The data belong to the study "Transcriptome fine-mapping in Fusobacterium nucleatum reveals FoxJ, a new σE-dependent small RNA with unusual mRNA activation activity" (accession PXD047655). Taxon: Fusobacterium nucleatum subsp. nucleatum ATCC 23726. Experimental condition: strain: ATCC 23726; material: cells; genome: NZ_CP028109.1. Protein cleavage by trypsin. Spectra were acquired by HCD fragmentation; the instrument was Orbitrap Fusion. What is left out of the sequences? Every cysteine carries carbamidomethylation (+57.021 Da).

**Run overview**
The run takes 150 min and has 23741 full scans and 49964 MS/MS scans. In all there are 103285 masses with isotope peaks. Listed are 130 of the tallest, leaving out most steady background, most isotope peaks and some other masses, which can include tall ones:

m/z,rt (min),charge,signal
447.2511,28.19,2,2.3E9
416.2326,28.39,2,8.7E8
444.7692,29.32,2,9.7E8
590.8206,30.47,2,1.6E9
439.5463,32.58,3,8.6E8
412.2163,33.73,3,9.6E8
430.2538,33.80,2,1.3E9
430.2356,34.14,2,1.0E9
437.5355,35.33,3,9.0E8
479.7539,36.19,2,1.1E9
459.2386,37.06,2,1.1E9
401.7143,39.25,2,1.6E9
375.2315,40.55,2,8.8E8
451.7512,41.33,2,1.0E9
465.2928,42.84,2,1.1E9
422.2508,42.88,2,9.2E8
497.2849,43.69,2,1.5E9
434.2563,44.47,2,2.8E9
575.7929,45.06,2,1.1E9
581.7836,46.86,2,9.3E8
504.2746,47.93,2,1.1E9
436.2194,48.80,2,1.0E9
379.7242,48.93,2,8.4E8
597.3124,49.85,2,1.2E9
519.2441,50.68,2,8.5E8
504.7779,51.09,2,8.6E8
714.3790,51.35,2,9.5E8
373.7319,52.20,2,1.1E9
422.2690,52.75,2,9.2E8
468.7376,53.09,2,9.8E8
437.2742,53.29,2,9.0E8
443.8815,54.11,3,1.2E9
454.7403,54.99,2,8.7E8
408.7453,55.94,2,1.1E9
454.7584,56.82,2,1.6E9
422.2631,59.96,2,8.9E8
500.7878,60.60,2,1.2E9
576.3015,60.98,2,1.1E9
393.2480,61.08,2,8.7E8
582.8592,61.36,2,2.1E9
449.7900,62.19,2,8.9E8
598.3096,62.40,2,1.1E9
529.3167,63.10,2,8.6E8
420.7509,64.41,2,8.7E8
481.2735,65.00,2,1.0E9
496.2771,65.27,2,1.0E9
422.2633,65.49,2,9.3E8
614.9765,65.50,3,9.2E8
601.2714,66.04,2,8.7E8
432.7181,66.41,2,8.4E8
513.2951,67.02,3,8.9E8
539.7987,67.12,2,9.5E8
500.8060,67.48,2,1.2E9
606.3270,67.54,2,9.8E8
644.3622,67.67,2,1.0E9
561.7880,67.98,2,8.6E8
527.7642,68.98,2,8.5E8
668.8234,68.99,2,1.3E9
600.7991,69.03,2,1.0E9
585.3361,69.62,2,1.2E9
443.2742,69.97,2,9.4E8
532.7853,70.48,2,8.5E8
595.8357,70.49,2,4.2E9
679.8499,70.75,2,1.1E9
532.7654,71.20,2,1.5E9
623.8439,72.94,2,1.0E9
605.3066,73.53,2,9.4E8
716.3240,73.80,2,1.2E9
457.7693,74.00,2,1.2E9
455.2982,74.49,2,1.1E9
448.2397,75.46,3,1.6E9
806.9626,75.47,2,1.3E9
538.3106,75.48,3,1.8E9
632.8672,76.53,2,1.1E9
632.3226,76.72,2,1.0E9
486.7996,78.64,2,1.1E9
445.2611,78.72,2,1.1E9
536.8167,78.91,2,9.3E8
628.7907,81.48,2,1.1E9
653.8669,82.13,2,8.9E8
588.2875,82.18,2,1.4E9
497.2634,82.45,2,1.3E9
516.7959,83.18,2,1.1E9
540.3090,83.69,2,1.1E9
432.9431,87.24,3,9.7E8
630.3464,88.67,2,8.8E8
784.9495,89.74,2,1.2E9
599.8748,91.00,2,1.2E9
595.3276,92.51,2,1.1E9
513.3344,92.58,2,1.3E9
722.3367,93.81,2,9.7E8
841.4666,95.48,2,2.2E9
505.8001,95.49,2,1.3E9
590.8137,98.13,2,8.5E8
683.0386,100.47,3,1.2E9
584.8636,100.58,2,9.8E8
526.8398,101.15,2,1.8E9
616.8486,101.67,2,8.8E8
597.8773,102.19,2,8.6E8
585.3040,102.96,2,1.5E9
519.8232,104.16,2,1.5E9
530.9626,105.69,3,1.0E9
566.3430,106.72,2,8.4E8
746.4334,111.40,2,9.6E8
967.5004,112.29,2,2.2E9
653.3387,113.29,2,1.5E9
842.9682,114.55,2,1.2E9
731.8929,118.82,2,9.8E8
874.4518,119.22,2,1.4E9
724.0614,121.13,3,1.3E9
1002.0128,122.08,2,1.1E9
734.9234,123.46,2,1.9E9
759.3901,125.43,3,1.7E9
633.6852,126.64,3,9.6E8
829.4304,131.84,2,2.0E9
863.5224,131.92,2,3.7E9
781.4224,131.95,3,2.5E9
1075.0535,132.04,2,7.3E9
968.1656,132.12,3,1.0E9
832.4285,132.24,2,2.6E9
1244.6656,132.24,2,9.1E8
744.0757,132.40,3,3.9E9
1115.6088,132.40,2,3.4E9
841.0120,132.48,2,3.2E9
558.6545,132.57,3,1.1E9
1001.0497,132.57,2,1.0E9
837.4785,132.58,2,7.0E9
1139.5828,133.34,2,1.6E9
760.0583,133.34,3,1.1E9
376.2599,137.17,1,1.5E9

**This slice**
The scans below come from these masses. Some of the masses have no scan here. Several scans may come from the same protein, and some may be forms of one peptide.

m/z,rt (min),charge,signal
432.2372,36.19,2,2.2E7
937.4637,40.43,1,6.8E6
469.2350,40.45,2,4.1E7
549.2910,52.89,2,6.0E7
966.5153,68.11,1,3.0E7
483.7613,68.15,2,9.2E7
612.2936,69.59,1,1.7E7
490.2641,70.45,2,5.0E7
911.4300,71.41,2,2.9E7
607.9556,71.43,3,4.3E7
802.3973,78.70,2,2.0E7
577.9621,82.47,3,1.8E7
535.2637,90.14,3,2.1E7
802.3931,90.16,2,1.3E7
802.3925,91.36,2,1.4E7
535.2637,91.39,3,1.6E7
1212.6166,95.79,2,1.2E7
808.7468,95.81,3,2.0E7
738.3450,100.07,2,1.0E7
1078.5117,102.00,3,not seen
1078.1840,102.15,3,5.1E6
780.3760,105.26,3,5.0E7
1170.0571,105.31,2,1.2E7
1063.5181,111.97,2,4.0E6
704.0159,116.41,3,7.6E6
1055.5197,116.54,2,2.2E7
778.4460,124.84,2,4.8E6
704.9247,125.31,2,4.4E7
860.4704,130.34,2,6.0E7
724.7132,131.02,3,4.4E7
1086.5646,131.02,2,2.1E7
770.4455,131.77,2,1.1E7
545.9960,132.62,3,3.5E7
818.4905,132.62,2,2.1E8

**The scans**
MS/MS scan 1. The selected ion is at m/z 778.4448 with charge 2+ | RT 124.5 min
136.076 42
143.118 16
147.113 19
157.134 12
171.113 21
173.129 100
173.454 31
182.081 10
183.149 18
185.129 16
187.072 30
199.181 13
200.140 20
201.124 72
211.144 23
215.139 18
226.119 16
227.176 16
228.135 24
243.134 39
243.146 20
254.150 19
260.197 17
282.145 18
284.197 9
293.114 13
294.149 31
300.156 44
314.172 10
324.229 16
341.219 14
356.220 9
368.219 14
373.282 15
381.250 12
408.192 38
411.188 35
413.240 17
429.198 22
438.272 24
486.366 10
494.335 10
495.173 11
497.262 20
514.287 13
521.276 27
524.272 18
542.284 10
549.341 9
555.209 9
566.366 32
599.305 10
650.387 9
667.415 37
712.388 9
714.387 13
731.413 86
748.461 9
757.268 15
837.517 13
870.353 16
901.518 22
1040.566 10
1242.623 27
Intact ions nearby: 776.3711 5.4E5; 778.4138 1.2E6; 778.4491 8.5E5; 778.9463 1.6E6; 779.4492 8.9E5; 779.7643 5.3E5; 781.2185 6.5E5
Interpretation: EGLELLGIPILNKM[Oxidation] (99%)
Protein: Arginine--tRNA ligase (argS, Q8RG14)
Ions assigned: {"b2": 187.072, "b3-H2O": 282.145, "int LLG": 284.197, "y2": 294.149, "b3": 300.156, "int IPI": 324.229, "int ILN": 341.219, "int LEL": 356.220, "int LGIP": 381.250, "y3": 408.192, "b4-H2O": 411.188, "int GLEL": 413.240, "b4": 429.198, "int PILN": 438.272, "a5": 514.287, "y4": 521.276, "b5-H2O": 524.272, "b5": 542.284, "int PILNK": 566.366, "y6-CH4SO": 667.415, "b7": 712.388, "y6-NH3": 714.387, "y6": 731.413, "y8-CH4SO": 837.517, "y8": 901.518}
Apparently also in the isolation window: SLISDYEFDILLK (2+, m/z 778.42): y1 147.113, b2 201.124, y2 260.197, y3 373.282, y4 486.366, y6 748.461, y8 1040.566, y10 1242.623

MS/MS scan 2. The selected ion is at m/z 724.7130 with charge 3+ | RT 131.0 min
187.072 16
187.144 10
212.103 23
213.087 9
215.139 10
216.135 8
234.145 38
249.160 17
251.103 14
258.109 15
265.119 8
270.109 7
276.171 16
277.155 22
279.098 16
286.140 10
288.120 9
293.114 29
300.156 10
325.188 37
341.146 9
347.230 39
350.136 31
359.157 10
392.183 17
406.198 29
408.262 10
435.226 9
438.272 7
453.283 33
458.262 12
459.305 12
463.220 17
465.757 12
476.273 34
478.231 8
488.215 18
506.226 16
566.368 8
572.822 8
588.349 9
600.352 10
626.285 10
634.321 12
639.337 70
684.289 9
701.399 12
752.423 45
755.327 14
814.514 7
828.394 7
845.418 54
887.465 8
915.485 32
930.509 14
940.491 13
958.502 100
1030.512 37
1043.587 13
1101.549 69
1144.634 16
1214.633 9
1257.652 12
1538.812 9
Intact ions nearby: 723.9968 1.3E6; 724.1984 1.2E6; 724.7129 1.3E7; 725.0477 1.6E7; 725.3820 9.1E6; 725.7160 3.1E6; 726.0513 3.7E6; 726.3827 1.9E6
Interpretation: AGETFKPNLIADYLYELSK (99%)
Protein: Arginine--tRNA ligase (argS, Q8RG14)
Ions assigned: {"int GE": 187.072, "int PN": 212.103, "y2-H2O": 216.135, "y2": 234.145, "int YL-CO": 249.160, "int DY-CO": 251.103, "b3": 258.109, "int YE-CO": 265.119, "int GET-H2O": 270.109, "int FK": 276.171, "int YL": 277.155, "int DY": 279.098, "int GET": 288.120, "int YE": 293.114, "int IAD": 300.156, "int PNL": 325.188, "b4-H2O": 341.146, "y3": 347.230, "int ADY": 350.136, "b4": 359.157, "int DYL": 392.183, "int LYE": 406.198, "int PNLI": 438.272, "int KPNL": 453.283, "y4-H2O": 458.262, "int IADY": 463.220, "y4": 476.273, "a5": 478.231, "b5-H2O": 488.215, "b5": 506.226, "b6": 634.321, "y5": 639.337, "y6": 752.423, "b8-NH3": 828.394, "b8": 845.418, "y7": 915.485, "a9": 930.509, "b9-H2O": 940.491, "b9": 958.502, "y8": 1030.512, "y9": 1101.549, "y10": 1214.633, "b12": 1257.652, "y13": 1538.812}

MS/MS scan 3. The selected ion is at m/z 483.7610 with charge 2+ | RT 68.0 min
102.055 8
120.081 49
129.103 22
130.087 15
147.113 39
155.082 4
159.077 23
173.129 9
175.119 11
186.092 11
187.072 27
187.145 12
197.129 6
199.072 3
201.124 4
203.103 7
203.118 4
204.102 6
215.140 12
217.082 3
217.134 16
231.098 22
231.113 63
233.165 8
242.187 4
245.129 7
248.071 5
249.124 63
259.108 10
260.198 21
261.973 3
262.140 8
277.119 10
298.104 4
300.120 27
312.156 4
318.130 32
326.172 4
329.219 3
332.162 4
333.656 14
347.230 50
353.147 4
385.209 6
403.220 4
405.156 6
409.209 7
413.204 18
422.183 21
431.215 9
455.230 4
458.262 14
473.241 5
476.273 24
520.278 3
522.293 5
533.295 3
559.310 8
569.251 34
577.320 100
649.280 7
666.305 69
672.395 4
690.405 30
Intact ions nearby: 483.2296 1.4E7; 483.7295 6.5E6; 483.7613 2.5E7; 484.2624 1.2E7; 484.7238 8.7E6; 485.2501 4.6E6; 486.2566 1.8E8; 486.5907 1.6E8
Interpretation: EFITESLK (99%)
Protein: Arginine--tRNA ligase (argS, Q8RG14)
Ions assigned: {"a1": 102.055, "Imm-F": 120.081, "y1-H2O": 129.103, "y1-NH3": 130.087, "y1": 147.113, "int SL-CO": 173.129, "int IT-CO": 187.145, "int IT-H2O": 197.129, "int ES-H2O": 199.072, "int SL": 201.124, "int TE-CO": 203.103, "int IT": 215.140, "int ES": 217.082, "int TE": 231.098, "y2-H2O": 242.187, "a2": 249.124, "b2-H2O": 259.108, "y2": 260.198, "b2": 277.119, "int TES-H2O": 300.120, "int TES": 318.130, "y3-H2O": 329.219, "y3": 347.230, "int ITES": 431.215, "y4-H2O": 458.262, "b4-H2O": 473.241, "y4": 476.273, "y5-H2O": 559.310, "y5": 577.320, "y6-H2O": 672.395, "y6": 690.405}

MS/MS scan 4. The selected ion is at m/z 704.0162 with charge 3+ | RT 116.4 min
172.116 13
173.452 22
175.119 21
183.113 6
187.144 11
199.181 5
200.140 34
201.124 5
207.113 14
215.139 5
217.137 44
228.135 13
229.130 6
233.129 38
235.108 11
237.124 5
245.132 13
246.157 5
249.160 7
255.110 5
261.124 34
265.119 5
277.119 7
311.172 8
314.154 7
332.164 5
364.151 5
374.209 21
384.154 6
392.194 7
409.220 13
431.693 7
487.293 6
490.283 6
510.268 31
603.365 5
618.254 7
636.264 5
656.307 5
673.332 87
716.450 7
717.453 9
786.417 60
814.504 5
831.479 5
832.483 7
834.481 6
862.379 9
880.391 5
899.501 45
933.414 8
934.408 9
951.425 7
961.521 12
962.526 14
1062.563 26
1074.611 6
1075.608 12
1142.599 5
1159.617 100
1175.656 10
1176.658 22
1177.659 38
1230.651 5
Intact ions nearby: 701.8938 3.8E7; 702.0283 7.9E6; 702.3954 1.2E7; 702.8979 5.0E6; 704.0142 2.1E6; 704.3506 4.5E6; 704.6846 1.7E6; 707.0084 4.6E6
Interpretation: MLSFEGNTAPYLLYTYAR (99%)
Protein: Arginine--tRNA ligase (argS, Q8RG14)
Ions assigned: {"y1": 175.119, "int LS-H2O": 183.113, "int LS": 201.124, "int SF-CO": 207.113, "a2": 217.137, "y2-NH3": 229.130, "int PY-CO": 233.129, "int SF": 235.108, "int YT-CO": 237.124, "b2": 245.132, "y2": 246.157, "int PY": 261.124, "int YT": 265.119, "int FE": 277.119, "b3-H2O": 314.154, "b3": 332.164, "int SFE": 364.151, "int PYL": 374.209, "y3-NH3": 392.194, "y3": 409.220, "int PYLL": 487.293, "y4": 510.268, "y5-NH3": 656.307, "y5": 673.332, "y6": 786.417, "b8-H2O": 862.379, "b8": 880.391, "y7": 899.501, "b9-H2O": 933.414, "b9-NH3": 934.408, "b9": 951.425, "y8": 1062.563, "y9-NH3": 1142.599, "y9": 1159.617, "y10": 1230.651}

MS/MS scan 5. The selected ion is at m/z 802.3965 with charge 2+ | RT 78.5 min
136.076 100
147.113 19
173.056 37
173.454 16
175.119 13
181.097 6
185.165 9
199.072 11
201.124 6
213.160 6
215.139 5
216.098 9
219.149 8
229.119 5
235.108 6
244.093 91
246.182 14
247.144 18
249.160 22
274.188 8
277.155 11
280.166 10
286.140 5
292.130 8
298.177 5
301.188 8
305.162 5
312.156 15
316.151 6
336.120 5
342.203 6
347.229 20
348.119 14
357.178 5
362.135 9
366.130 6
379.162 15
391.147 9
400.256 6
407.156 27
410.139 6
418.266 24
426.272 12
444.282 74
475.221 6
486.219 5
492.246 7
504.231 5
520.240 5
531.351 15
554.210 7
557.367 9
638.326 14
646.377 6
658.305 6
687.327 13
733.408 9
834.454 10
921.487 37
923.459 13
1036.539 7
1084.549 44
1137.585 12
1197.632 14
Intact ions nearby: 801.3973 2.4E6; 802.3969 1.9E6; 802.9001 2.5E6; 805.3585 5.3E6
Interpretation: DGAYLYSTSDIATVK (99%)
Protein: Arginine--tRNA ligase (argS, Q8RG14)
Ions assigned: {"Imm-Y": 136.076, "y1": 147.113, "b2": 173.056, "int TV": 201.124, "a3": 216.098, "int DI": 229.119, "int AY": 235.108, "b3": 244.093, "y2": 246.182, "int YL-CO": 249.160, "int YL": 277.155, "int GAY": 292.130, "int SDI": 316.151, "y3": 347.229, "a4": 379.162, "int STSD": 391.147, "y4-H2O": 400.256, "b4": 407.156, "y4": 418.266, "a5": 492.246, "b5": 520.240, "y5": 531.351, "y6": 646.377, "y7": 733.408, "y8": 834.454, "y9": 921.487, "y10": 1084.549, "y11": 1197.632}

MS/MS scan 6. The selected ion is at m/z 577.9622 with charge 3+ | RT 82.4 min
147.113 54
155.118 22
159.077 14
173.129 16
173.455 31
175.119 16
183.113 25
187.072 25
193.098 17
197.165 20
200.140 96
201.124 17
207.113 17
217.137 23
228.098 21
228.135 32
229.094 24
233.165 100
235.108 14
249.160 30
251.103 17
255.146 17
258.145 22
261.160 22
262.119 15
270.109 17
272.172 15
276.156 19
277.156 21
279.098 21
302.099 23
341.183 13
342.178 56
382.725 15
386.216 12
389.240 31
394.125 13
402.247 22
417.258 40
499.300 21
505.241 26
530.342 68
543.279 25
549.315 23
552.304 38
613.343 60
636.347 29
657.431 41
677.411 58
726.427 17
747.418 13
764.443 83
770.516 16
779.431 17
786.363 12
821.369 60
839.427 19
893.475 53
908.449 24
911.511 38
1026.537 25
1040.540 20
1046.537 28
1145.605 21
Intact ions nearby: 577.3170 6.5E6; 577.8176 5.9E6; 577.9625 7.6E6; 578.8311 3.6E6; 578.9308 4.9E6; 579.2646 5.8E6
Interpretation: KIGEDYDFSFLNRK (99%)
Protein: Arginine--tRNA ligase (argS, Q8RG14)
Ions assigned: {"y1": 147.113, "int GED": 302.099, "y6^2": 382.725, "int DYD": 394.125, "y3": 417.258, "y4": 530.342, "b5": 543.279, "y5": 677.411, "y6-NH3": 747.418, "y6": 764.443, "b7": 821.369, "y7": 911.511, "y8": 1026.537}
Apparently also in the isolation window: KNDVLGPDYLNLNPR (3+, m/z 576.64): y1 175.119, y2 272.172, y3 386.216, y4 499.300, y5 613.343, y6 726.427, b8 839.427

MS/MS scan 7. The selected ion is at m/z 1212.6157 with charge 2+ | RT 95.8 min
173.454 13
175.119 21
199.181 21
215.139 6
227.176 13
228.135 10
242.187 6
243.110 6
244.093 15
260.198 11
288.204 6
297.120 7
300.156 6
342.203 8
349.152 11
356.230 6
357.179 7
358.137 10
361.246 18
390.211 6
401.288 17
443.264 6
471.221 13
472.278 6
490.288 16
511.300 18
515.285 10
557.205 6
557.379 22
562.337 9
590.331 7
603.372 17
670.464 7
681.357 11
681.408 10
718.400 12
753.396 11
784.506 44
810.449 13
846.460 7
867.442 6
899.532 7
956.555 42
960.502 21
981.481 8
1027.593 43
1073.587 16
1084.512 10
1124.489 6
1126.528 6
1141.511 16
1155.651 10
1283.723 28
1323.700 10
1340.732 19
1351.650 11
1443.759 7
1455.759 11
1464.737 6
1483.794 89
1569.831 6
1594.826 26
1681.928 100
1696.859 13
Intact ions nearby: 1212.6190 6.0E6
Interpretation: KLNSFYNNCPILNQDIETLK (99%)
Protein: Arginine--tRNA ligase (argS, Q8RG14)
Ions assigned: {"b2": 242.187, "y2": 260.198, "int NSF": 349.152, "b3": 356.230, "int QDI": 357.179, "int NQD": 358.137, "y3": 361.246, "b4": 443.264, "int LNQD": 471.221, "y4-H2O": 472.278, "y4": 490.288, "a5": 562.337, "b5": 590.331, "y5": 603.372, "int PILNQD": 681.357, "y6": 718.400, "b6": 753.396, "y7": 846.460, "b7": 867.442, "y8": 960.502, "b8": 981.481, "y9": 1073.587, "b9-NH3": 1124.489, "b9": 1141.511, "y11": 1283.723, "b11": 1351.650, "y12": 1443.759, "b12": 1464.737}

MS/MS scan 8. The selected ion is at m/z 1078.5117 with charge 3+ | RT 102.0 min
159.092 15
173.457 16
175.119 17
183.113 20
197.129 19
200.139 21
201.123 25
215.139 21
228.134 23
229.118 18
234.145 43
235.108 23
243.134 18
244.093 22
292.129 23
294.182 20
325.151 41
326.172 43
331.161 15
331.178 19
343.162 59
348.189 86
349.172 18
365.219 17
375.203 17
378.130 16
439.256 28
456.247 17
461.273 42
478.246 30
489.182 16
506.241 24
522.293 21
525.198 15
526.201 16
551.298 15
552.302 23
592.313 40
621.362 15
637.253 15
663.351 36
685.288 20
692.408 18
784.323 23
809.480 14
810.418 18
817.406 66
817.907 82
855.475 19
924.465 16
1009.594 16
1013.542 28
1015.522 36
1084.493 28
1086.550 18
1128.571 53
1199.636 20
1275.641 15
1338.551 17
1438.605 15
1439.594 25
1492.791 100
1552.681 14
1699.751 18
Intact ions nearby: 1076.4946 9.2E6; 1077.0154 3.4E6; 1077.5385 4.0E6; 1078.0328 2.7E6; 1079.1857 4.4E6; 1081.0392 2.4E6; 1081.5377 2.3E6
Interpretation: ELKPVEITVATNEN[Deamidated]FGDYQCNFAMINSK (50%) / ELKPVEITVATN[Deamidated]ENFGDYQCNFAMINSK (30%) / ELKPVEITVATNENFGDYQCNFAMINSK at M+1 (5%)
Protein: Arginine--tRNA ligase (argS, Q8RG14)
Ions assigned for the first candidate: {"a2": 215.139, "y2": 234.145, "b2": 243.134, "int PVE": 326.172, "y3-NH3": 331.161, "y3": 348.189, "int PVEI": 439.256, "y4": 461.273, "y5": 592.313, "y6": 663.351, "b7": 809.480, "y7": 810.418, "y8": 924.465, "b9": 1009.594, "y9": 1084.493}

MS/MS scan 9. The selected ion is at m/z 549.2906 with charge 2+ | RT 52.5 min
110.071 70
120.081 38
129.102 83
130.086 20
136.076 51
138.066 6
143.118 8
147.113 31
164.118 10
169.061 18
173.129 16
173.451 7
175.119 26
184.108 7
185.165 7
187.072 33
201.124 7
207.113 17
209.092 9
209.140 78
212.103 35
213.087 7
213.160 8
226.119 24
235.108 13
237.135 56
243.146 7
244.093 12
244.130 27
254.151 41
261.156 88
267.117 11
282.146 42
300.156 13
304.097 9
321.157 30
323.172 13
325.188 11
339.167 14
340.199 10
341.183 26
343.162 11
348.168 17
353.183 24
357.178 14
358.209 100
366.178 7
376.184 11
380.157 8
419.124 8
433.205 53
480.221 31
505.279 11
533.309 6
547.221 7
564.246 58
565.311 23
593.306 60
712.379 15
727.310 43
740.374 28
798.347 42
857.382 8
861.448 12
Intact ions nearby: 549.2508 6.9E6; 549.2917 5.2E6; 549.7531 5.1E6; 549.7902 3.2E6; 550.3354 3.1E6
Interpretation: HVENLFPNK (99%)
Protein: Arginine--tRNA ligase (argS, Q8RG14)
Ions assigned: {"Imm-H": 110.071, "Imm-F": 120.081, "y1-H2O": 129.102, "y1-NH3": 130.086, "y1": 147.113, "int PN-CO": 184.108, "a2": 209.140, "int PN": 212.103, "b2": 237.135, "y2-H2O": 243.146, "int EN": 244.093, "y2-NH3": 244.130, "y2": 261.156, "int ENL-H2O": 339.167, "y3-H2O": 340.199, "y3-NH3": 341.183, "int VEN": 343.162, "b3-H2O": 348.168, "int ENL": 357.178, "y3": 358.209, "b3": 366.178, "b4": 480.221, "y4": 505.279, "a5": 565.311, "b5": 593.306, "a6": 712.379, "b6": 740.374, "y7": 861.448}
Apparently also in the isolation window: EGIAYMGDNK (2+, m/z 549.25): b2 187.072, b3 300.156, y3 376.184, y4 433.205, y5 564.246, y6 727.310, y7 798.347

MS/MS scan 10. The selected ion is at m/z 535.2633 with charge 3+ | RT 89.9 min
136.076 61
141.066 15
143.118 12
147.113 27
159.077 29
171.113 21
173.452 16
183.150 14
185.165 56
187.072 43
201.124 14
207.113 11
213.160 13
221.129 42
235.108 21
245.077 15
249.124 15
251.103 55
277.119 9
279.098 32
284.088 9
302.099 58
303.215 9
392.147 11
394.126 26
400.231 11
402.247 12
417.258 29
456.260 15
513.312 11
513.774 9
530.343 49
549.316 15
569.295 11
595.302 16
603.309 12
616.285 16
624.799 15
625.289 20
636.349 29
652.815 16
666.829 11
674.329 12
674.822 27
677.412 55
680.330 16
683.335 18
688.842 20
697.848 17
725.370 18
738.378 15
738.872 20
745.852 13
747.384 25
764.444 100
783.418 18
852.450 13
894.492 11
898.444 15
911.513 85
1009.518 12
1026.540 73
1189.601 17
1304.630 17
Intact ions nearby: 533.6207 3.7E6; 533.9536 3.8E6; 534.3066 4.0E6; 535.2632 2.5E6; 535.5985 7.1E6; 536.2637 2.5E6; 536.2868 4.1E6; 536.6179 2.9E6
Relative to scan 6, the neutral mass is about 128.10 Da lighter. The peaks in common include scan 6's y1, y3, y4, y5, y6, y7 and y8.
Interpretation: IGEDYDFSFLNRK (99%)
Protein: Arginine--tRNA ligase (argS, Q8RG14)
Ions assigned: {"Imm-Y": 136.076, "a2": 143.118, "y1": 147.113, "int GE-CO": 159.077, "b2": 171.113, "int GE": 187.072, "int FS-CO": 207.113, "int FS": 235.108, "int ED": 245.077, "int DY-CO": 251.103, "int DY": 279.098, "int GED-H2O": 284.088, "int GED": 302.099, "y2": 303.215, "int DYD": 394.126, "y3-NH3": 400.231, "y3": 417.258, "y7^2": 456.260, "y4-NH3": 513.312, "y8^2": 513.774, "y4": 530.343, "y9^2": 595.302, "y10^2": 652.815, "y5": 677.412, "y12^2": 745.852, "y6": 764.444, "y7-NH3": 894.492, "y7": 911.513, "y8-NH3": 1009.518, "y8": 1026.540, "y9": 1189.601, "y10": 1304.630}

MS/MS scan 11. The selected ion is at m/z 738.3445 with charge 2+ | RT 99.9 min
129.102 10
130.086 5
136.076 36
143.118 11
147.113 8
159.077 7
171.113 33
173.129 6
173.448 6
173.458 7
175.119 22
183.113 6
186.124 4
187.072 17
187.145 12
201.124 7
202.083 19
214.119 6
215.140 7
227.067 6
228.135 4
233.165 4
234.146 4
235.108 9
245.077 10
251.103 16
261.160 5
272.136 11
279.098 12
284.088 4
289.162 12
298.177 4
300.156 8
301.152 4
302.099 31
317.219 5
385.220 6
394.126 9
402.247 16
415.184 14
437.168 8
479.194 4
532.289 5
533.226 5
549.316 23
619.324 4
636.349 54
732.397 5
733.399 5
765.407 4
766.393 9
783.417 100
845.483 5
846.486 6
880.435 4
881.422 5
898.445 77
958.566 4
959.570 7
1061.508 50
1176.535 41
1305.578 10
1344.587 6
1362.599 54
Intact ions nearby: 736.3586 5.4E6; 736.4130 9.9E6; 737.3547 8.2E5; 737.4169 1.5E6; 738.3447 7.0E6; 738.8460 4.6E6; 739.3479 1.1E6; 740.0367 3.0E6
Compared with scan 10, this peptide measures about 128.09 Da lighter. Shared peaks include that scan's b2. Moved by the same mass: scan 10's y2 to 175.119 (y1 here), y3 to 289.162 (y2 here), y4 to 402.247 (y3 here), y5 to 549.316 (y4 here), y6 to 636.349 (y5 here).
Interpretation: IGEDYDFSFLNR (99%)
Protein: Arginine--tRNA ligase (argS, Q8RG14)
Ions assigned: {"Imm-Y": 136.076, "a2": 143.118, "int GE-CO": 159.077, "b2": 171.113, "y1": 175.119, "int GE": 187.072, "int ED-H2O": 227.067, "int LN": 228.135, "int FL-CO": 233.165, "int FS": 235.108, "int ED": 245.077, "int DY-CO": 251.103, "int FL": 261.160, "y2-NH3": 272.136, "int DY": 279.098, "int GED-H2O": 284.088, "y2": 289.162, "b3": 300.156, "int GED": 302.099, "y3-NH3": 385.220, "int DYD": 394.126, "y3": 402.247, "b4": 415.184, "y4-NH3": 532.289, "y4": 549.316, "y5-NH3": 619.324, "y5": 636.349, "y6-H2O": 765.407, "y6-NH3": 766.393, "y6": 783.417, "y7-H2O": 880.435, "y7-NH3": 881.422, "y7": 898.445, "y8": 1061.508, "y9": 1176.535, "y10": 1305.578, "y11-H2O": 1344.587, "y11": 1362.599}

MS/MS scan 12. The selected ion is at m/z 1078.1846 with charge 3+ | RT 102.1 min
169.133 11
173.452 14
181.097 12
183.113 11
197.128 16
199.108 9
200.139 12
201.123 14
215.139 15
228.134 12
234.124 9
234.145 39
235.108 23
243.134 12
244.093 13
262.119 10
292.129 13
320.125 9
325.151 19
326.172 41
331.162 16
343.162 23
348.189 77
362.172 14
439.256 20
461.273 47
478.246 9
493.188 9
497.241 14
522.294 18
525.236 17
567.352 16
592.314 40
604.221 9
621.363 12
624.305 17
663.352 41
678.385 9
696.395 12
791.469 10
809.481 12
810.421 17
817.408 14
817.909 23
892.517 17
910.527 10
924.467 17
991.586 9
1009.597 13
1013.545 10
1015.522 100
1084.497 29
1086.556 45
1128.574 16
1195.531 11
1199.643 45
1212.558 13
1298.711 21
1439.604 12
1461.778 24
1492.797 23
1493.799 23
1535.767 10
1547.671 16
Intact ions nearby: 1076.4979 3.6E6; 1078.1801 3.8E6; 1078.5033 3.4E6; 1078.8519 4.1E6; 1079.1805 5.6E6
Interpretation: ELKPVEITVATNENFGDYQCNFAMINSK (99%)
Protein: Arginine--tRNA ligase (argS, Q8RG14)
Ions assigned: {"a2": 215.139, "y2": 234.145, "b2": 243.134, "int FGD": 320.125, "int PVE": 326.172, "y3-NH3": 331.162, "y3": 348.189, "int PVEI": 439.256, "y4": 461.273, "int CNFA": 493.188, "b5": 567.352, "y5": 592.314, "y6": 663.352, "b6-H2O": 678.385, "b6": 696.395, "b7-H2O": 791.469, "b7": 809.481, "y7": 810.421, "b8-H2O": 892.517, "b8": 910.527, "y8": 924.467, "b9-H2O": 991.586, "b9": 1009.597, "y9": 1084.497, "y10-NH3": 1195.531, "y10": 1212.558, "y13": 1547.671}
Apparently also in the isolation window: YAVPTYYVLAPAEASSNLAR (2+, m/z 1078.55): b2 235.108, y10 1015.522, y11 1086.556, y12 1199.643, y13 1298.711, y14 1461.778

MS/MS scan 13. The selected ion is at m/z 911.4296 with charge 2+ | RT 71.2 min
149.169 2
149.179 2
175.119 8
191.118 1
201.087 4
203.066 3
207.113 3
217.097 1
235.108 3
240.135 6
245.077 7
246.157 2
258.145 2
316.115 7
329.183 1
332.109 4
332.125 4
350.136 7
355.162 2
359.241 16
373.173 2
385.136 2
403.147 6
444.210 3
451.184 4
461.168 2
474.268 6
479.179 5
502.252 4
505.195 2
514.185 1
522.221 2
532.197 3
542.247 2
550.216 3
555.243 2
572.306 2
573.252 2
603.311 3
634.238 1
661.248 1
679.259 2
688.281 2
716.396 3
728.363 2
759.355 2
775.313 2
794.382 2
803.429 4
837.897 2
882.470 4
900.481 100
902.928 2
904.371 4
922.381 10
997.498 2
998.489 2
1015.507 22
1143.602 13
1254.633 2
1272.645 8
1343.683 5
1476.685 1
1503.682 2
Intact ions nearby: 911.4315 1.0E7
Interpretation: FSDEAEKDPSLEDLAR (99%)
Protein: Arginine--tRNA ligase (argS, Q8RG14)
Ions assigned: {"y1": 175.119, "int EA": 201.087, "int SD": 203.066, "a2": 207.113, "b2-H2O": 217.097, "b2": 235.108, "int EK-H2O": 240.135, "int DE": 245.077, "y2": 246.157, "int EK": 258.145, "int DEA": 316.115, "int AEK": 329.183, "int SDE": 332.109, "b3-H2O": 332.125, "b3": 350.136, "int EKD-H2O": 355.162, "y3": 359.241, "int EKD": 373.173, "int SDEA": 403.147, "int AEKD": 444.210, "a4": 451.184, "b4-H2O": 461.168, "y4": 474.268, "b4": 479.179, "a5": 522.221, "int PSLED": 542.247, "b5": 550.216, "y10^2": 572.306, "y5": 603.311, "b6-H2O": 661.248, "b6": 679.259, "y6": 716.396, "y14^2": 794.382, "y7": 803.429, "y15^2": 837.897, "y8-H2O": 882.470, "y8": 900.481, "b8-H2O": 904.371, "b8": 922.381, "y9-H2O": 997.498, "y9-NH3": 998.489, "y9": 1015.507, "y10": 1143.602, "y11-H2O": 1254.633, "y11": 1272.645, "y12": 1343.683}

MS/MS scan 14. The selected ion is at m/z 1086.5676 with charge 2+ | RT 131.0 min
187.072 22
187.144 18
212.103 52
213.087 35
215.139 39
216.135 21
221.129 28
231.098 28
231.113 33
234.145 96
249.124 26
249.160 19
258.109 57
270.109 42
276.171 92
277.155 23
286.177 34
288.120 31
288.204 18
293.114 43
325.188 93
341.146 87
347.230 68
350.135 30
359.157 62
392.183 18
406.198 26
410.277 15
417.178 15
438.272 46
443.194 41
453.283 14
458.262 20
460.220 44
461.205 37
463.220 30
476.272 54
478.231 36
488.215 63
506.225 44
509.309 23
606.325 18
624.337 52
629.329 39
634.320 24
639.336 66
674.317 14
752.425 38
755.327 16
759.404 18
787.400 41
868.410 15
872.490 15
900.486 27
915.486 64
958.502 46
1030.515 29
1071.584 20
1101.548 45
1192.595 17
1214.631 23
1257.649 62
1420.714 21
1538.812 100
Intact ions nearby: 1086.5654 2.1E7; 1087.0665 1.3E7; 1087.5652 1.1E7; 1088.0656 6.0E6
Same neutral mass as scan 2, in a different charge state and at about the same time. Recurring here: scan 2's y4, y5, y6, y7, y8, y9, y10 and y13.
Interpretation: AGETFKPNLIADYLYELSK (99%)
Protein: Arginine--tRNA ligase (argS, Q8RG14)
Ions assigned: {"int GE": 187.072, "int PN": 212.103, "int ET-H2O": 213.087, "y2-H2O": 216.135, "int TF-CO": 221.129, "int ET": 231.098, "int TF-H2O": 231.113, "y2": 234.145, "int TF": 249.124, "int YL-CO": 249.160, "b3": 258.109, "int GET-H2O": 270.109, "int FK": 276.171, "int YL": 277.155, "int GET": 288.120, "int YE": 293.114, "int PNL": 325.188, "b4-H2O": 341.146, "y3": 347.230, "int ADY": 350.135, "b4": 359.157, "int DYL": 392.183, "int LYE": 406.198, "int PNLI": 438.272, "int KPNL": 453.283, "y4-H2O": 458.262, "int IADY": 463.220, "y4": 476.272, "a5": 478.231, "b5-H2O": 488.215, "b5": 506.225, "int PNLIA": 509.309, "a6": 606.325, "int PNLIAD": 624.337, "b12^2": 629.329, "b6": 634.320, "y5": 639.336, "y6": 752.425, "y7": 915.486, "b9": 958.502, "y8": 1030.515, "b10": 1071.584, "y9": 1101.548, "y10": 1214.631, "b12": 1257.649, "b13": 1420.714, "y13": 1538.812}

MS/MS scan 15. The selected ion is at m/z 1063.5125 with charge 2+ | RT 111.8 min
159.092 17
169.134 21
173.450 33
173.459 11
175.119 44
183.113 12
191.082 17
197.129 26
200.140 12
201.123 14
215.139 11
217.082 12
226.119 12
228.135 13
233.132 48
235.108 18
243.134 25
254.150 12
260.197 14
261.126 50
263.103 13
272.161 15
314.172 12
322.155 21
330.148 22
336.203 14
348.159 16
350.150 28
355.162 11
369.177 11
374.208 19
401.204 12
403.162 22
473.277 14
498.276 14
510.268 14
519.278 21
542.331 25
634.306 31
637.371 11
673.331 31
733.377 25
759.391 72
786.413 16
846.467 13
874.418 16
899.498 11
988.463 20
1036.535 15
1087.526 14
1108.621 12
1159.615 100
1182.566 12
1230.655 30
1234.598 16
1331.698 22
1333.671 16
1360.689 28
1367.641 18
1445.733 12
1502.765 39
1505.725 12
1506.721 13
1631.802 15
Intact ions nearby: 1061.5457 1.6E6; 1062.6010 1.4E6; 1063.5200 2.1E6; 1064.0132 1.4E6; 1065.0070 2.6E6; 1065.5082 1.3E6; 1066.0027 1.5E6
Against scan 4, this peptide measures about 15.98 Da heavier. The peaks in common include that scan's y1, y4, y5, y6, y7, y9 and y10.
Interpretation: M[Oxidation]LSFEGNTAPYLLYTYAR (90%)
Protein: Arginine--tRNA ligase (argS, Q8RG14)
Ions assigned: {"y1": 175.119, "b2-CH4SO": 197.129, "a2": 233.132, "b2": 261.126, "b3-H2O": 330.148, "b3": 348.159, "int PYL": 374.208, "y4": 510.268, "y5": 673.331, "y6": 786.413, "y7": 899.498, "y9": 1159.615, "y10": 1230.655, "y11": 1331.698, "y12": 1445.733, "y13": 1502.765, "y14": 1631.802}

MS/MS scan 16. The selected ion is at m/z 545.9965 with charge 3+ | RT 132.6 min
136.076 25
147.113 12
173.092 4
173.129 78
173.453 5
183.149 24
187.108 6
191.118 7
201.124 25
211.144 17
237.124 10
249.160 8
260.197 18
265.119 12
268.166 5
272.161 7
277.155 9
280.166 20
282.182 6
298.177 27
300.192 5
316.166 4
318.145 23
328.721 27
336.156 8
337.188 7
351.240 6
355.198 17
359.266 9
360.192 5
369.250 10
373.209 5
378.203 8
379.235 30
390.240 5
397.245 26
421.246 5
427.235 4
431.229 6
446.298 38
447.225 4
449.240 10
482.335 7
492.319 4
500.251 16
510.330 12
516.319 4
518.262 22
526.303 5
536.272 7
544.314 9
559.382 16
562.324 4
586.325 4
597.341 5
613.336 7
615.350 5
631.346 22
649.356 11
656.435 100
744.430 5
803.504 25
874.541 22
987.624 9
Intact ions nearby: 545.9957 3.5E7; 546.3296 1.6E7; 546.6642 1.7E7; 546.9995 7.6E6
Interpretation: SLATYLLAFPISVLK (99%)
Protein: Arginine--tRNA ligase (argS, Q8RG14)
Ions assigned: {"Imm-Y": 136.076, "y1": 147.113, "int AT": 173.092, "a2": 173.129, "int PI-CO": 183.149, "int SV": 187.108, "b2": 201.124, "int PI": 211.144, "int TY-CO": 237.124, "int YL-CO": 249.160, "y2": 260.197, "int TY": 265.119, "b3": 272.161, "int YL": 277.155, "int PIS-H2O": 280.166, "int ISV-H2O": 282.182, "int PIS": 298.177, "int ISV": 300.192, "int AFP": 316.166, "int ATY-H2O": 318.145, "y6^2": 328.721, "int ATY": 336.156, "b4-H2O": 355.198, "y3": 359.266, "int TYL-H2O": 360.192, "b4": 373.209, "int TYL": 378.203, "int YLL": 390.240, "int PISV": 397.245, "y4": 446.298, "int LATY": 449.240, "int PISVL": 510.330, "b5-H2O": 518.262, "b5": 536.272, "y5": 559.382, "b6-H2O": 631.346, "b6": 649.356, "y6": 656.435, "b7-H2O": 744.430, "y7": 803.504, "y8": 874.541, "y9": 987.624}

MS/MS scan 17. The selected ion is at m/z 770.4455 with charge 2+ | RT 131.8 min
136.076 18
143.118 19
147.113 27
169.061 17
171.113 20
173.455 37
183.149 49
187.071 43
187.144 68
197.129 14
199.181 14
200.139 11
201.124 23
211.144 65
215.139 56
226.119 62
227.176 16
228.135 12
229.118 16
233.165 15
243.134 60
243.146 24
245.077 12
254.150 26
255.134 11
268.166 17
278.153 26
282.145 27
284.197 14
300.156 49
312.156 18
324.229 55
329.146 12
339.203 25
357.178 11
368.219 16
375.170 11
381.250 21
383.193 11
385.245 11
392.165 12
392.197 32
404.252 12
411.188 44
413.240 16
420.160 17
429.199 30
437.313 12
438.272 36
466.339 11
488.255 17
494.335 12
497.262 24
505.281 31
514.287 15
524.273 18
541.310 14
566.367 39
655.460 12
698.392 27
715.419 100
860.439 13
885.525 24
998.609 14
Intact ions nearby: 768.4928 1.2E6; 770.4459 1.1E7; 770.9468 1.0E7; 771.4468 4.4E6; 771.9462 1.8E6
Against scan 1, the neutral mass is about 16.00 Da lighter. Recurring here: that scan's b2, b3 and b4. Shifted by that mass: scan 1's y2 to 278.153, y3 to 392.197, y4 to 505.281, y6 to 715.419, y8 to 885.525.
Interpretation: EGLELLGIPILNKM (99%)
Protein: Arginine--tRNA ligase (argS, Q8RG14)
Ions assigned: {"b2-H2O": 169.061, "b2": 187.071, "int GIP": 268.166, "y2": 278.153, "b3-H2O": 282.145, "int LLG": 284.197, "b3": 300.156, "int IPI": 324.229, "y3-NH3": 375.170, "int LGIP": 381.250, "y3": 392.197, "b4-H2O": 411.188, "int GLEL": 413.240, "b4": 429.199, "int IPIL": 437.313, "int PILN": 438.272, "y4-NH3": 488.255, "y4": 505.281, "b5-H2O": 524.273, "int PILNK": 566.367, "y6-NH3": 698.392, "y6": 715.419, "y8": 885.525, "y9": 998.609}

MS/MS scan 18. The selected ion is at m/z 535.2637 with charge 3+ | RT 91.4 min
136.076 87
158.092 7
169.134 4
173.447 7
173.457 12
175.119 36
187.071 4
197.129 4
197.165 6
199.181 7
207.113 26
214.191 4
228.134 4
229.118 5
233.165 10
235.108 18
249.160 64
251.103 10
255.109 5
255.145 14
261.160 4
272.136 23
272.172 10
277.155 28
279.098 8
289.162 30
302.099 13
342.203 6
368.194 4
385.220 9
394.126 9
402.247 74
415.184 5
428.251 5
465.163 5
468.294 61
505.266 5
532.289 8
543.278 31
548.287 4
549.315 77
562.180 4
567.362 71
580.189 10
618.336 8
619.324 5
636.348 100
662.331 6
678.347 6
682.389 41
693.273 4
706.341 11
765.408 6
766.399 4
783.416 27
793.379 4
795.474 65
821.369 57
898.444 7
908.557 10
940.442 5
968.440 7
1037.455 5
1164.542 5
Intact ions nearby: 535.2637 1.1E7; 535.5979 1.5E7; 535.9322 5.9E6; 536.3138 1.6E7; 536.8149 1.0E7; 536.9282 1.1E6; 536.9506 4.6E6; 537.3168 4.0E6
Compared with scan 11, the neutral mass is about 128.09 Da heavier. Shared peaks include that scan's y1, y2, y3, y4, y5, y6 and y7. Moved by the same mass: that scan's b3 to 428.251 (b4 here), b4 to 543.278 (b5 here).
Interpretation: KIGEDYDFSFLNR (99%)
Protein: Arginine--tRNA ligase (argS, Q8RG14)
Ions assigned: {"Imm-Y": 136.076, "y1-NH3": 158.092, "y1": 175.119, "int GE": 187.071, "int FS-CO": 207.113, "a2": 214.191, "int LN": 228.134, "int FL-CO": 233.165, "int FS": 235.108, "int DY-CO": 251.103, "int FL": 261.160, "y2-NH3": 272.136, "int DY": 279.098, "y2": 289.162, "int GED": 302.099, "y3-NH3": 385.220, "int DYD": 394.126, "y3": 402.247, "int IGED": 415.184, "b4": 428.251, "int GEDY": 465.163, "y4-NH3": 532.289, "b5": 543.278, "y4": 549.315, "y5-H2O": 618.336, "y5-NH3": 619.324, "y5": 636.348, "a6": 678.347, "b6": 706.341, "y6-H2O": 765.408, "y6": 783.416, "a7": 793.379, "b7": 821.369, "y7": 898.444, "a8": 940.442, "b8": 968.440, "b9-H2O": 1037.455}

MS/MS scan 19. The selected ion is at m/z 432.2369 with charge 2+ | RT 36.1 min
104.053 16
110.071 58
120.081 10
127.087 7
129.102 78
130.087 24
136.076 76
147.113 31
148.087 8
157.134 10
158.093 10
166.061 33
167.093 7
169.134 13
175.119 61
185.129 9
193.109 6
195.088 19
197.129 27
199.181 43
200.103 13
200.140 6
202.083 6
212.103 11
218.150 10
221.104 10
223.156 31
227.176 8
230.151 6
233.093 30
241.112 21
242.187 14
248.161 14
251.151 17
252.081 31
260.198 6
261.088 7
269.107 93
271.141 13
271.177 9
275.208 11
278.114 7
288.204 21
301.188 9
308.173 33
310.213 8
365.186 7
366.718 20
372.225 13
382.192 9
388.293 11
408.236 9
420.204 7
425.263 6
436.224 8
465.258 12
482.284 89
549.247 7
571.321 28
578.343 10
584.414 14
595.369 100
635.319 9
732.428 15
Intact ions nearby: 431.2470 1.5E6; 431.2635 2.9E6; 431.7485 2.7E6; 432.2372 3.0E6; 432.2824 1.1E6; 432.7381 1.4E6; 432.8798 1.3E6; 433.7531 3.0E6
Interpretation: MHIGHLR (99%)
Protein: Arginine--tRNA ligase (argS, Q8RG14)
Ions assigned: {"Imm-M": 104.053, "Imm-H": 110.071, "y1-NH3": 158.093, "int GH-CO": 167.093, "y1": 175.119, "int GH": 195.088, "int HI-CO": 223.156, "a2": 241.112, "int HI": 251.151, "b2": 269.107, "y2-NH3": 271.177, "y2": 288.204, "int HIG": 308.173, "y6^2": 366.718, "b3": 382.192, "y3-NH3": 408.236, "y3": 425.263, "y4-NH3": 465.258, "y4": 482.284, "y5-NH3": 578.343, "y5": 595.369, "y6": 732.428}

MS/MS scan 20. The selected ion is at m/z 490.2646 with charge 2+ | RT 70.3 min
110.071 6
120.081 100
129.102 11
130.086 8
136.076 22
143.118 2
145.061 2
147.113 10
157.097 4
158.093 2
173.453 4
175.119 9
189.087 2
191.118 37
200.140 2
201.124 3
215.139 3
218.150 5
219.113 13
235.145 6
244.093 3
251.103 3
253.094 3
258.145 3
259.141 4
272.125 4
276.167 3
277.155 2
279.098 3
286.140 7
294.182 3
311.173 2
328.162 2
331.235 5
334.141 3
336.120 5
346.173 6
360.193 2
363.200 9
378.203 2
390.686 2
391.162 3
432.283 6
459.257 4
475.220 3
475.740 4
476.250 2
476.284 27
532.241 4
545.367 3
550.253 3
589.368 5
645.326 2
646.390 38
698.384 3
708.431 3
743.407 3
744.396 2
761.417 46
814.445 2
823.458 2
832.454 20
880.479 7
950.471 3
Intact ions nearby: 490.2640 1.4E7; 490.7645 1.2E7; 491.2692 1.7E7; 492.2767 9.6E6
Interpretation: FADGILSTR (99%)
Protein: Arginine--tRNA ligase (argS, Q8RG14)
Ions assigned: {"Imm-F": 120.081, "y1-NH3": 158.093, "y1": 175.119, "int ST": 189.087, "a2": 191.118, "int LS": 201.124, "b2": 219.113, "int ADG": 244.093, "y2-NH3": 259.141, "y2": 276.167, "int DGI": 286.140, "b3": 334.141, "y3-NH3": 346.173, "y3": 363.200, "b4": 391.162, "y4-NH3": 459.257, "y4": 476.284, "y5": 589.368, "y6": 646.390, "y7-H2O": 743.407, "y7-NH3": 744.396, "y7": 761.417, "y8-H2O": 814.445, "y8": 832.454}

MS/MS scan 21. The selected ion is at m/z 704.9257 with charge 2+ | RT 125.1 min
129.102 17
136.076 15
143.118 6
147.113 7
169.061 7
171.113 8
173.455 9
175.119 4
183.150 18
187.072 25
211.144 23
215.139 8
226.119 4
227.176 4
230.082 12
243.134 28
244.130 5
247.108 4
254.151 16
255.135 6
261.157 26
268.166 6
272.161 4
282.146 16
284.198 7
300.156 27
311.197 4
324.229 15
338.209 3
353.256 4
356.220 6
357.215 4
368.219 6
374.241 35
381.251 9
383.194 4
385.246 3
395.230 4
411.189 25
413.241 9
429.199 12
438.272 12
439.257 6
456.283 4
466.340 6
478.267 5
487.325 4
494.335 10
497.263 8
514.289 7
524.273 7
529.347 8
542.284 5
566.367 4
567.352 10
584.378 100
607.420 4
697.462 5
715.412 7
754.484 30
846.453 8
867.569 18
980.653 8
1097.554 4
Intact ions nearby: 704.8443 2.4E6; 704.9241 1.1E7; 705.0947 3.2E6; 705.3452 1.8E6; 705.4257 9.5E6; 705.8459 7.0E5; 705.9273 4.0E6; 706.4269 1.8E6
Compared with scan 17, the neutral mass is about 131.04 Da lighter. Shared peaks include scan 17's b2, b3 and b4. Moved by the same mass: that scan's y2 to 147.113 (y1 here), y3 to 261.157 (y2 here), y4 to 374.241 (y3 here), y6 to 584.378 (y5 here), y8 to 754.484 (y7 here).
Interpretation: EGLELLGIPILNK (99%)
Protein: Arginine--tRNA ligase (argS, Q8RG14)
Ions assigned: {"y1-H2O": 129.102, "int GL-CO": 143.118, "y1": 147.113, "b2-H2O": 169.061, "int GL": 171.113, "int IP-CO": 183.150, "b2": 187.072, "int IP": 211.144, "int LE-CO": 215.139, "int LL": 227.176, "int LE": 243.134, "y2-NH3": 244.130, "y2": 261.157, "int GIP": 268.166, "a3": 272.161, "b3-H2O": 282.146, "int LLG": 284.198, "b3": 300.156, "int IPI": 324.229, "int LEL-H2O": 338.209, "int LEL": 356.220, "y3-NH3": 357.215, "y3": 374.241, "int LGIP": 381.251, "b4-H2O": 411.189, "int GLEL": 413.241, "b4": 429.199, "int PILN": 438.272, "y4": 487.325, "a5": 514.289, "b5-H2O": 524.273, "b5": 542.284, "y5-NH3": 567.352, "y5": 584.378, "y6": 697.462, "y7": 754.484, "y8": 867.569, "y9": 980.653}
Apparently also in the isolation window: YM[Oxidation]GYKPSPLSGFDLFNHMADIVAAR (4+, m/z 704.84): y1 175.119, y5 529.347, y7 715.412, y8 846.453, y10 1097.554

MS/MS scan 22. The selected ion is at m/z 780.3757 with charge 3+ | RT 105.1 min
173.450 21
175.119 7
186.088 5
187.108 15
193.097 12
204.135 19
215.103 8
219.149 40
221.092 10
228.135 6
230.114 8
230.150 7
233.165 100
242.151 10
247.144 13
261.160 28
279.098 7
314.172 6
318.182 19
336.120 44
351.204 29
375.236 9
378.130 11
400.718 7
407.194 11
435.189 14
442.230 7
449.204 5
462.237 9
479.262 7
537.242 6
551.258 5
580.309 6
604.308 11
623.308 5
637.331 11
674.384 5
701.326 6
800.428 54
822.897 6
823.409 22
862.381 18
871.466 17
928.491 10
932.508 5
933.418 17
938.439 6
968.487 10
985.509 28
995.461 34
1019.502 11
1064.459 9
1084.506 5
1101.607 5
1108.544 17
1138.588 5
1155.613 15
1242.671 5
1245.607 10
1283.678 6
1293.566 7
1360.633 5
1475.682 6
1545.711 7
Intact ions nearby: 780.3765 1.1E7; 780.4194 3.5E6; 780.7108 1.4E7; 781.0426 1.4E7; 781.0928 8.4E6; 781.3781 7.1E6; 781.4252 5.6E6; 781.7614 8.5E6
Interpretation: FLGYDVVADNHIGDWGTQFGK (99%)
Protein: Arginine--tRNA ligase (argS, Q8RG14)
Ions assigned: {"y2-NH3": 187.108, "y2": 204.135, "a2": 233.165, "b2": 261.160, "int DVV": 314.172, "b3": 318.182, "int GYD": 336.120, "y3": 351.204, "int GYDV": 435.189, "int LGYD": 449.204, "y4-NH3": 462.237, "y4": 479.262, "y5": 580.309, "y11^2": 623.308, "y6": 637.331, "y15^2": 822.897, "y7": 823.409, "y8": 938.439, "y9": 995.461, "y10": 1108.544, "y11": 1245.607, "y14": 1545.711}

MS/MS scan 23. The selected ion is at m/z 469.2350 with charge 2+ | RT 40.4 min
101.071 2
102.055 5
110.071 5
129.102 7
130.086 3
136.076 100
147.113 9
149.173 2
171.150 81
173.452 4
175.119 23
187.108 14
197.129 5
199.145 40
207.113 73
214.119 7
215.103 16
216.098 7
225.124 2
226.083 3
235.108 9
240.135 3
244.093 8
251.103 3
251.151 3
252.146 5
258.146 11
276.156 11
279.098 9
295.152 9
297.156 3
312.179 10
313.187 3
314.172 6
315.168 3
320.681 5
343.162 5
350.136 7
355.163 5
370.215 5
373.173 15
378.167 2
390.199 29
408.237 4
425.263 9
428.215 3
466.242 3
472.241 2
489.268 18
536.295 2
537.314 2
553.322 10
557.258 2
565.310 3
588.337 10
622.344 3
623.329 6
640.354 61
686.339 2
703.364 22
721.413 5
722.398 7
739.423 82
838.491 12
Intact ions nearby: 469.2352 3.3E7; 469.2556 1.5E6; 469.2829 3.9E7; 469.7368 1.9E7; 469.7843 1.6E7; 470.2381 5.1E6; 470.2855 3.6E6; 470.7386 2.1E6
Interpretation: AYDVVNEK (99%)
Protein: Arginine--tRNA ligase (argS, Q8RG14)
Ions assigned: {"Imm-E": 102.055, "y1-H2O": 129.102, "y1-NH3": 130.086, "Imm-Y": 136.076, "y1": 147.113, "a2": 207.113, "b2": 235.108, "y2-H2O": 258.146, "y2": 276.156, "int VVN": 313.187, "int DVV": 314.172, "int VNE": 343.162, "b3": 350.136, "y3-NH3": 373.173, "int YDV": 378.167, "y3": 390.199, "int DVVN": 428.215, "y4-NH3": 472.241, "y4": 489.268, "y5": 588.337, "y6-NH3": 686.339, "y6": 703.364}
Apparently also in the isolation window: VVVSQLHR (2+, m/z 469.28): y1 175.119, b2 199.145, y2 312.179, y3 425.263, y4 553.322, y5 640.354, y6 739.423, y7 838.491

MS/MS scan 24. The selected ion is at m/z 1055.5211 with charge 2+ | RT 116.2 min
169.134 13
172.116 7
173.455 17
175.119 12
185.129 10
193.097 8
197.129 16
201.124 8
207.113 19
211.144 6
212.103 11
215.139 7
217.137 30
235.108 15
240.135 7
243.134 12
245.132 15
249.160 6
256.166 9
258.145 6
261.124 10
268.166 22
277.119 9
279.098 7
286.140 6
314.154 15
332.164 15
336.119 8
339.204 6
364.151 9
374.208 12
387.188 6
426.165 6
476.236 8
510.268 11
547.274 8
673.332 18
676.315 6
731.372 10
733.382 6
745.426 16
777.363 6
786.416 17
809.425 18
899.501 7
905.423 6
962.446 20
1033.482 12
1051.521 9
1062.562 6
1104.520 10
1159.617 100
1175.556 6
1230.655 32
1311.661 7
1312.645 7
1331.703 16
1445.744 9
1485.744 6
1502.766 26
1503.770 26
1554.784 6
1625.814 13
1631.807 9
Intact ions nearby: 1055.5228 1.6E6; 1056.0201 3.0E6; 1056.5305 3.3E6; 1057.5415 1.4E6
The same neutral mass as scan 4, at another charge and at about the same time. Recurring here: scan 4's y1, y4, y5, y6, y7, y8, y9 and y10.
Interpretation: MLSFEGNTAPYLLYTYAR (99%)
Protein: Arginine--tRNA ligase (argS, Q8RG14)
Ions assigned: {"y1": 175.119, "int LS": 201.124, "int SF-CO": 207.113, "a2": 217.137, "int SF": 235.108, "b2": 245.132, "int PY": 261.124, "int FE": 277.119, "b3-H2O": 314.154, "b3": 332.164, "int SFE": 364.151, "int PYL": 374.208, "y4": 510.268, "y5": 673.332, "y6": 786.416, "y7": 899.501, "y8": 1062.562, "y9": 1159.617, "y10": 1230.655, "y11": 1331.703, "y12": 1445.744, "y13-NH3": 1485.744, "y13": 1502.766, "y13 13C": 1503.770, "y14": 1631.807}
Apparently also in the isolation window: ELVSALEEHFGVTAAAPVAVAAAGGATEAAEEK (3+, m/z 1056.20): b2 243.134, y4 476.236, y5 547.274, y6 676.315, y7 777.363, y9 905.423, y10 962.446, y11 1033.482, y12 1104.520, y13 1175.556, b12 1311.661, b15 1554.784, b16 1625.814

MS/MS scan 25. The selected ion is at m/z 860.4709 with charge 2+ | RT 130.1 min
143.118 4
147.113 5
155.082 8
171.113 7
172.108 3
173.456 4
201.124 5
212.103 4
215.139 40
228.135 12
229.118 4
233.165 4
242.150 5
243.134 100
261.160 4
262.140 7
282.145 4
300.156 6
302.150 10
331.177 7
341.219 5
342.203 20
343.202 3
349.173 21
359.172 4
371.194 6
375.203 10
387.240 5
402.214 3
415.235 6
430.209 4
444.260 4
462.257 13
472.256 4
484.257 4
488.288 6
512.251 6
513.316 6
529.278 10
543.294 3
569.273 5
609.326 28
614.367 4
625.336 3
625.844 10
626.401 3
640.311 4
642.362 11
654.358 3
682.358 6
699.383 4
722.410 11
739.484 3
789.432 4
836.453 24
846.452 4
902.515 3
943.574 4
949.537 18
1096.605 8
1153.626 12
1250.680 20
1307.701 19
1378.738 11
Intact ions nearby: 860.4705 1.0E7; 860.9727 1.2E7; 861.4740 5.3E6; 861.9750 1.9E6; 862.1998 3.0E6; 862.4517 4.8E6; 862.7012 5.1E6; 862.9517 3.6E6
Interpretation: LEVAGPGFINIFLSDK (99%)
Protein: Arginine--tRNA ligase (argS, Q8RG14)
Ions assigned: {"int VA-CO": 143.118, "y1": 147.113, "int GP": 155.082, "int VA": 171.113, "int LS": 201.124, "int GPG": 212.103, "a2": 215.139, "int IN": 228.135, "int EV": 229.118, "int FI-CO": 233.165, "b2": 243.134, "int FI": 261.160, "y2": 262.140, "int EVA-H2O": 282.145, "int EVA": 300.156, "int PGF": 302.150, "int INI": 341.219, "b3": 342.203, "y3": 349.173, "int GPGF": 359.172, "int FIN": 375.203, "int PGFI": 415.235, "y4": 462.257, "int FINI": 488.288, "int PGFIN": 529.278, "y5": 609.326, "y11^2": 625.844, "int PGFINI": 642.362, "y12^2": 654.358, "y6": 722.410, "y7": 836.453, "y8": 949.537, "y9": 1096.605, "y10": 1153.626, "y11": 1250.680, "y12": 1307.701, "y13": 1378.738}

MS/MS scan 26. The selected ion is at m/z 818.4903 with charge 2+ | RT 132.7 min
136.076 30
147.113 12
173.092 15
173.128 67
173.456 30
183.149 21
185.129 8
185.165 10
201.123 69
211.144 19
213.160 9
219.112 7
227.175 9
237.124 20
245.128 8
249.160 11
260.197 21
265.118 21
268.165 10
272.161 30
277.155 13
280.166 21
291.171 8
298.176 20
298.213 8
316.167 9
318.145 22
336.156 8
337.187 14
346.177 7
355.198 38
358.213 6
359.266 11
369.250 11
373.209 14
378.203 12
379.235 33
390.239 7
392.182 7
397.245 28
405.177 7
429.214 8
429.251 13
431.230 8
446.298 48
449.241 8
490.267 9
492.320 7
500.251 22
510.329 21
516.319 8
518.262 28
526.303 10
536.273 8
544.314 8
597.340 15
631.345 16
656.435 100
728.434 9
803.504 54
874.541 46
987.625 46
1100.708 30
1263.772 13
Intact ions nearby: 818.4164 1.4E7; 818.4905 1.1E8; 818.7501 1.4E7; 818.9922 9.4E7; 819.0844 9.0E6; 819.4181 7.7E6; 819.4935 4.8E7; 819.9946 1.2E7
Same neutral mass as scan 16, at another charge and at about the same time. Recurring here: scan 16's y1, y2, y3, y4, y6, y7, y8 and y9.
Interpretation: SLATYLLAFPISVLK (99%)
Protein: Arginine--tRNA ligase (argS, Q8RG14)
Ions assigned: {"Imm-Y": 136.076, "y1": 147.113, "int AT": 173.092, "a2": 173.128, "int PI-CO": 183.149, "int LA": 185.129, "int VL-CO": 185.165, "b2": 201.123, "int PI": 211.144, "int VL": 213.160, "int AF": 219.112, "int LL": 227.175, "int TY-CO": 237.124, "int FP": 245.128, "int YL-CO": 249.160, "y2": 260.197, "int TY": 265.118, "b3": 272.161, "int YL": 277.155, "int PIS-H2O": 280.166, "int PIS": 298.176, "int LLA": 298.213, "int AFP": 316.167, "int ATY-H2O": 318.145, "int ATY": 336.156, "b4-H2O": 355.198, "int FPI": 358.213, "y3": 359.266, "b4": 373.209, "int TYL": 378.203, "int YLL": 390.239, "int PISV": 397.245, "int LAFP": 429.251, "y4": 446.298, "int LATY": 449.241, "int PISVL": 510.329, "b5-H2O": 518.262, "b5": 536.273, "b6-H2O": 631.345, "y6": 656.435, "y7": 803.504, "y8": 874.541, "y9": 987.625, "y10": 1100.708, "y11": 1263.772}

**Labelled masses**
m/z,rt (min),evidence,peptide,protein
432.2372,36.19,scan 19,MHIGHLR,argS
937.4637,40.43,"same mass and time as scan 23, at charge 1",AYDVVNEK,argS
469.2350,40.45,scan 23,AYDVVNEK,argS
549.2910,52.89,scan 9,HVENLFPNK,argS
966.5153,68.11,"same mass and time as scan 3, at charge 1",EFITESLK,argS
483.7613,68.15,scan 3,EFITESLK,argS
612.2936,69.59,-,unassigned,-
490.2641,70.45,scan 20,FADGILSTR,argS
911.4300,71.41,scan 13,FSDEAEKDPSLEDLAR,argS
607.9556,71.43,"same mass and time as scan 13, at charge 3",FSDEAEKDPSLEDLAR,argS
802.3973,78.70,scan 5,DGAYLYSTSDIATVK,argS
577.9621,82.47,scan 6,KIGEDYDFSFLNRK,argS
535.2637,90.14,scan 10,IGEDYDFSFLNRK,argS
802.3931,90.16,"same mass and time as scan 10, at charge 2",IGEDYDFSFLNRK,argS
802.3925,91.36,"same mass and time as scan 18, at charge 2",KIGEDYDFSFLNR,argS
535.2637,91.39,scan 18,KIGEDYDFSFLNR,argS
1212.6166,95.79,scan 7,KLNSFYNNCPILNQDIETLK,argS
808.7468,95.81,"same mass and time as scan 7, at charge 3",KLNSFYNNCPILNQDIETLK,argS
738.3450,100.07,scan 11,IGEDYDFSFLNR,argS
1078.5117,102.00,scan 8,ELKPVEITVATNEN[Deamidated]FGDYQCNFAMINSK (modification uncertain),argS
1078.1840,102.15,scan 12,ELKPVEITVATNENFGDYQCNFAMINSK,argS
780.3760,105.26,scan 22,FLGYDVVADNHIGDWGTQFGK,argS
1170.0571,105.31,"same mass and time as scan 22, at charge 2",FLGYDVVADNHIGDWGTQFGK,argS
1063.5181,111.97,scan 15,M[Oxidation]LSFEGNTAPYLLYTYAR,argS
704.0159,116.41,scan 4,MLSFEGNTAPYLLYTYAR,argS
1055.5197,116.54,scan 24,MLSFEGNTAPYLLYTYAR,argS
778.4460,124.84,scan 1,EGLELLGIPILNKM[Oxidation],argS
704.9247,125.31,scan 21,EGLELLGIPILNK,argS
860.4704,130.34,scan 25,LEVAGPGFINIFLSDK,argS
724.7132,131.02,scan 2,AGETFKPNLIADYLYELSK,argS
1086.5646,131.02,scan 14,AGETFKPNLIADYLYELSK,argS
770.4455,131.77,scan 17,EGLELLGIPILNKM,argS
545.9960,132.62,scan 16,SLATYLLAFPISVLK,argS
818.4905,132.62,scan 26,SLATYLLAFPISVLK,argS

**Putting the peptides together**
- Scans 1, 2, 3, 4, 5, 6, 7, 8, 9, 10, 11, 12, 13, 14, 15, 16, 17, 18, 19, 20, 21, 22, 23, 24, 25 and 26: 20 peptides of Arginine--tRNA ligase (argS, Q8RG14). These scans cover residues 15-51, 77-92, 100-113, 129-135, 149-169, 198-213, 232-239, 304-318, 367-375, 393-400, 441-458, 488-541 and 556-569 of its 569 residues.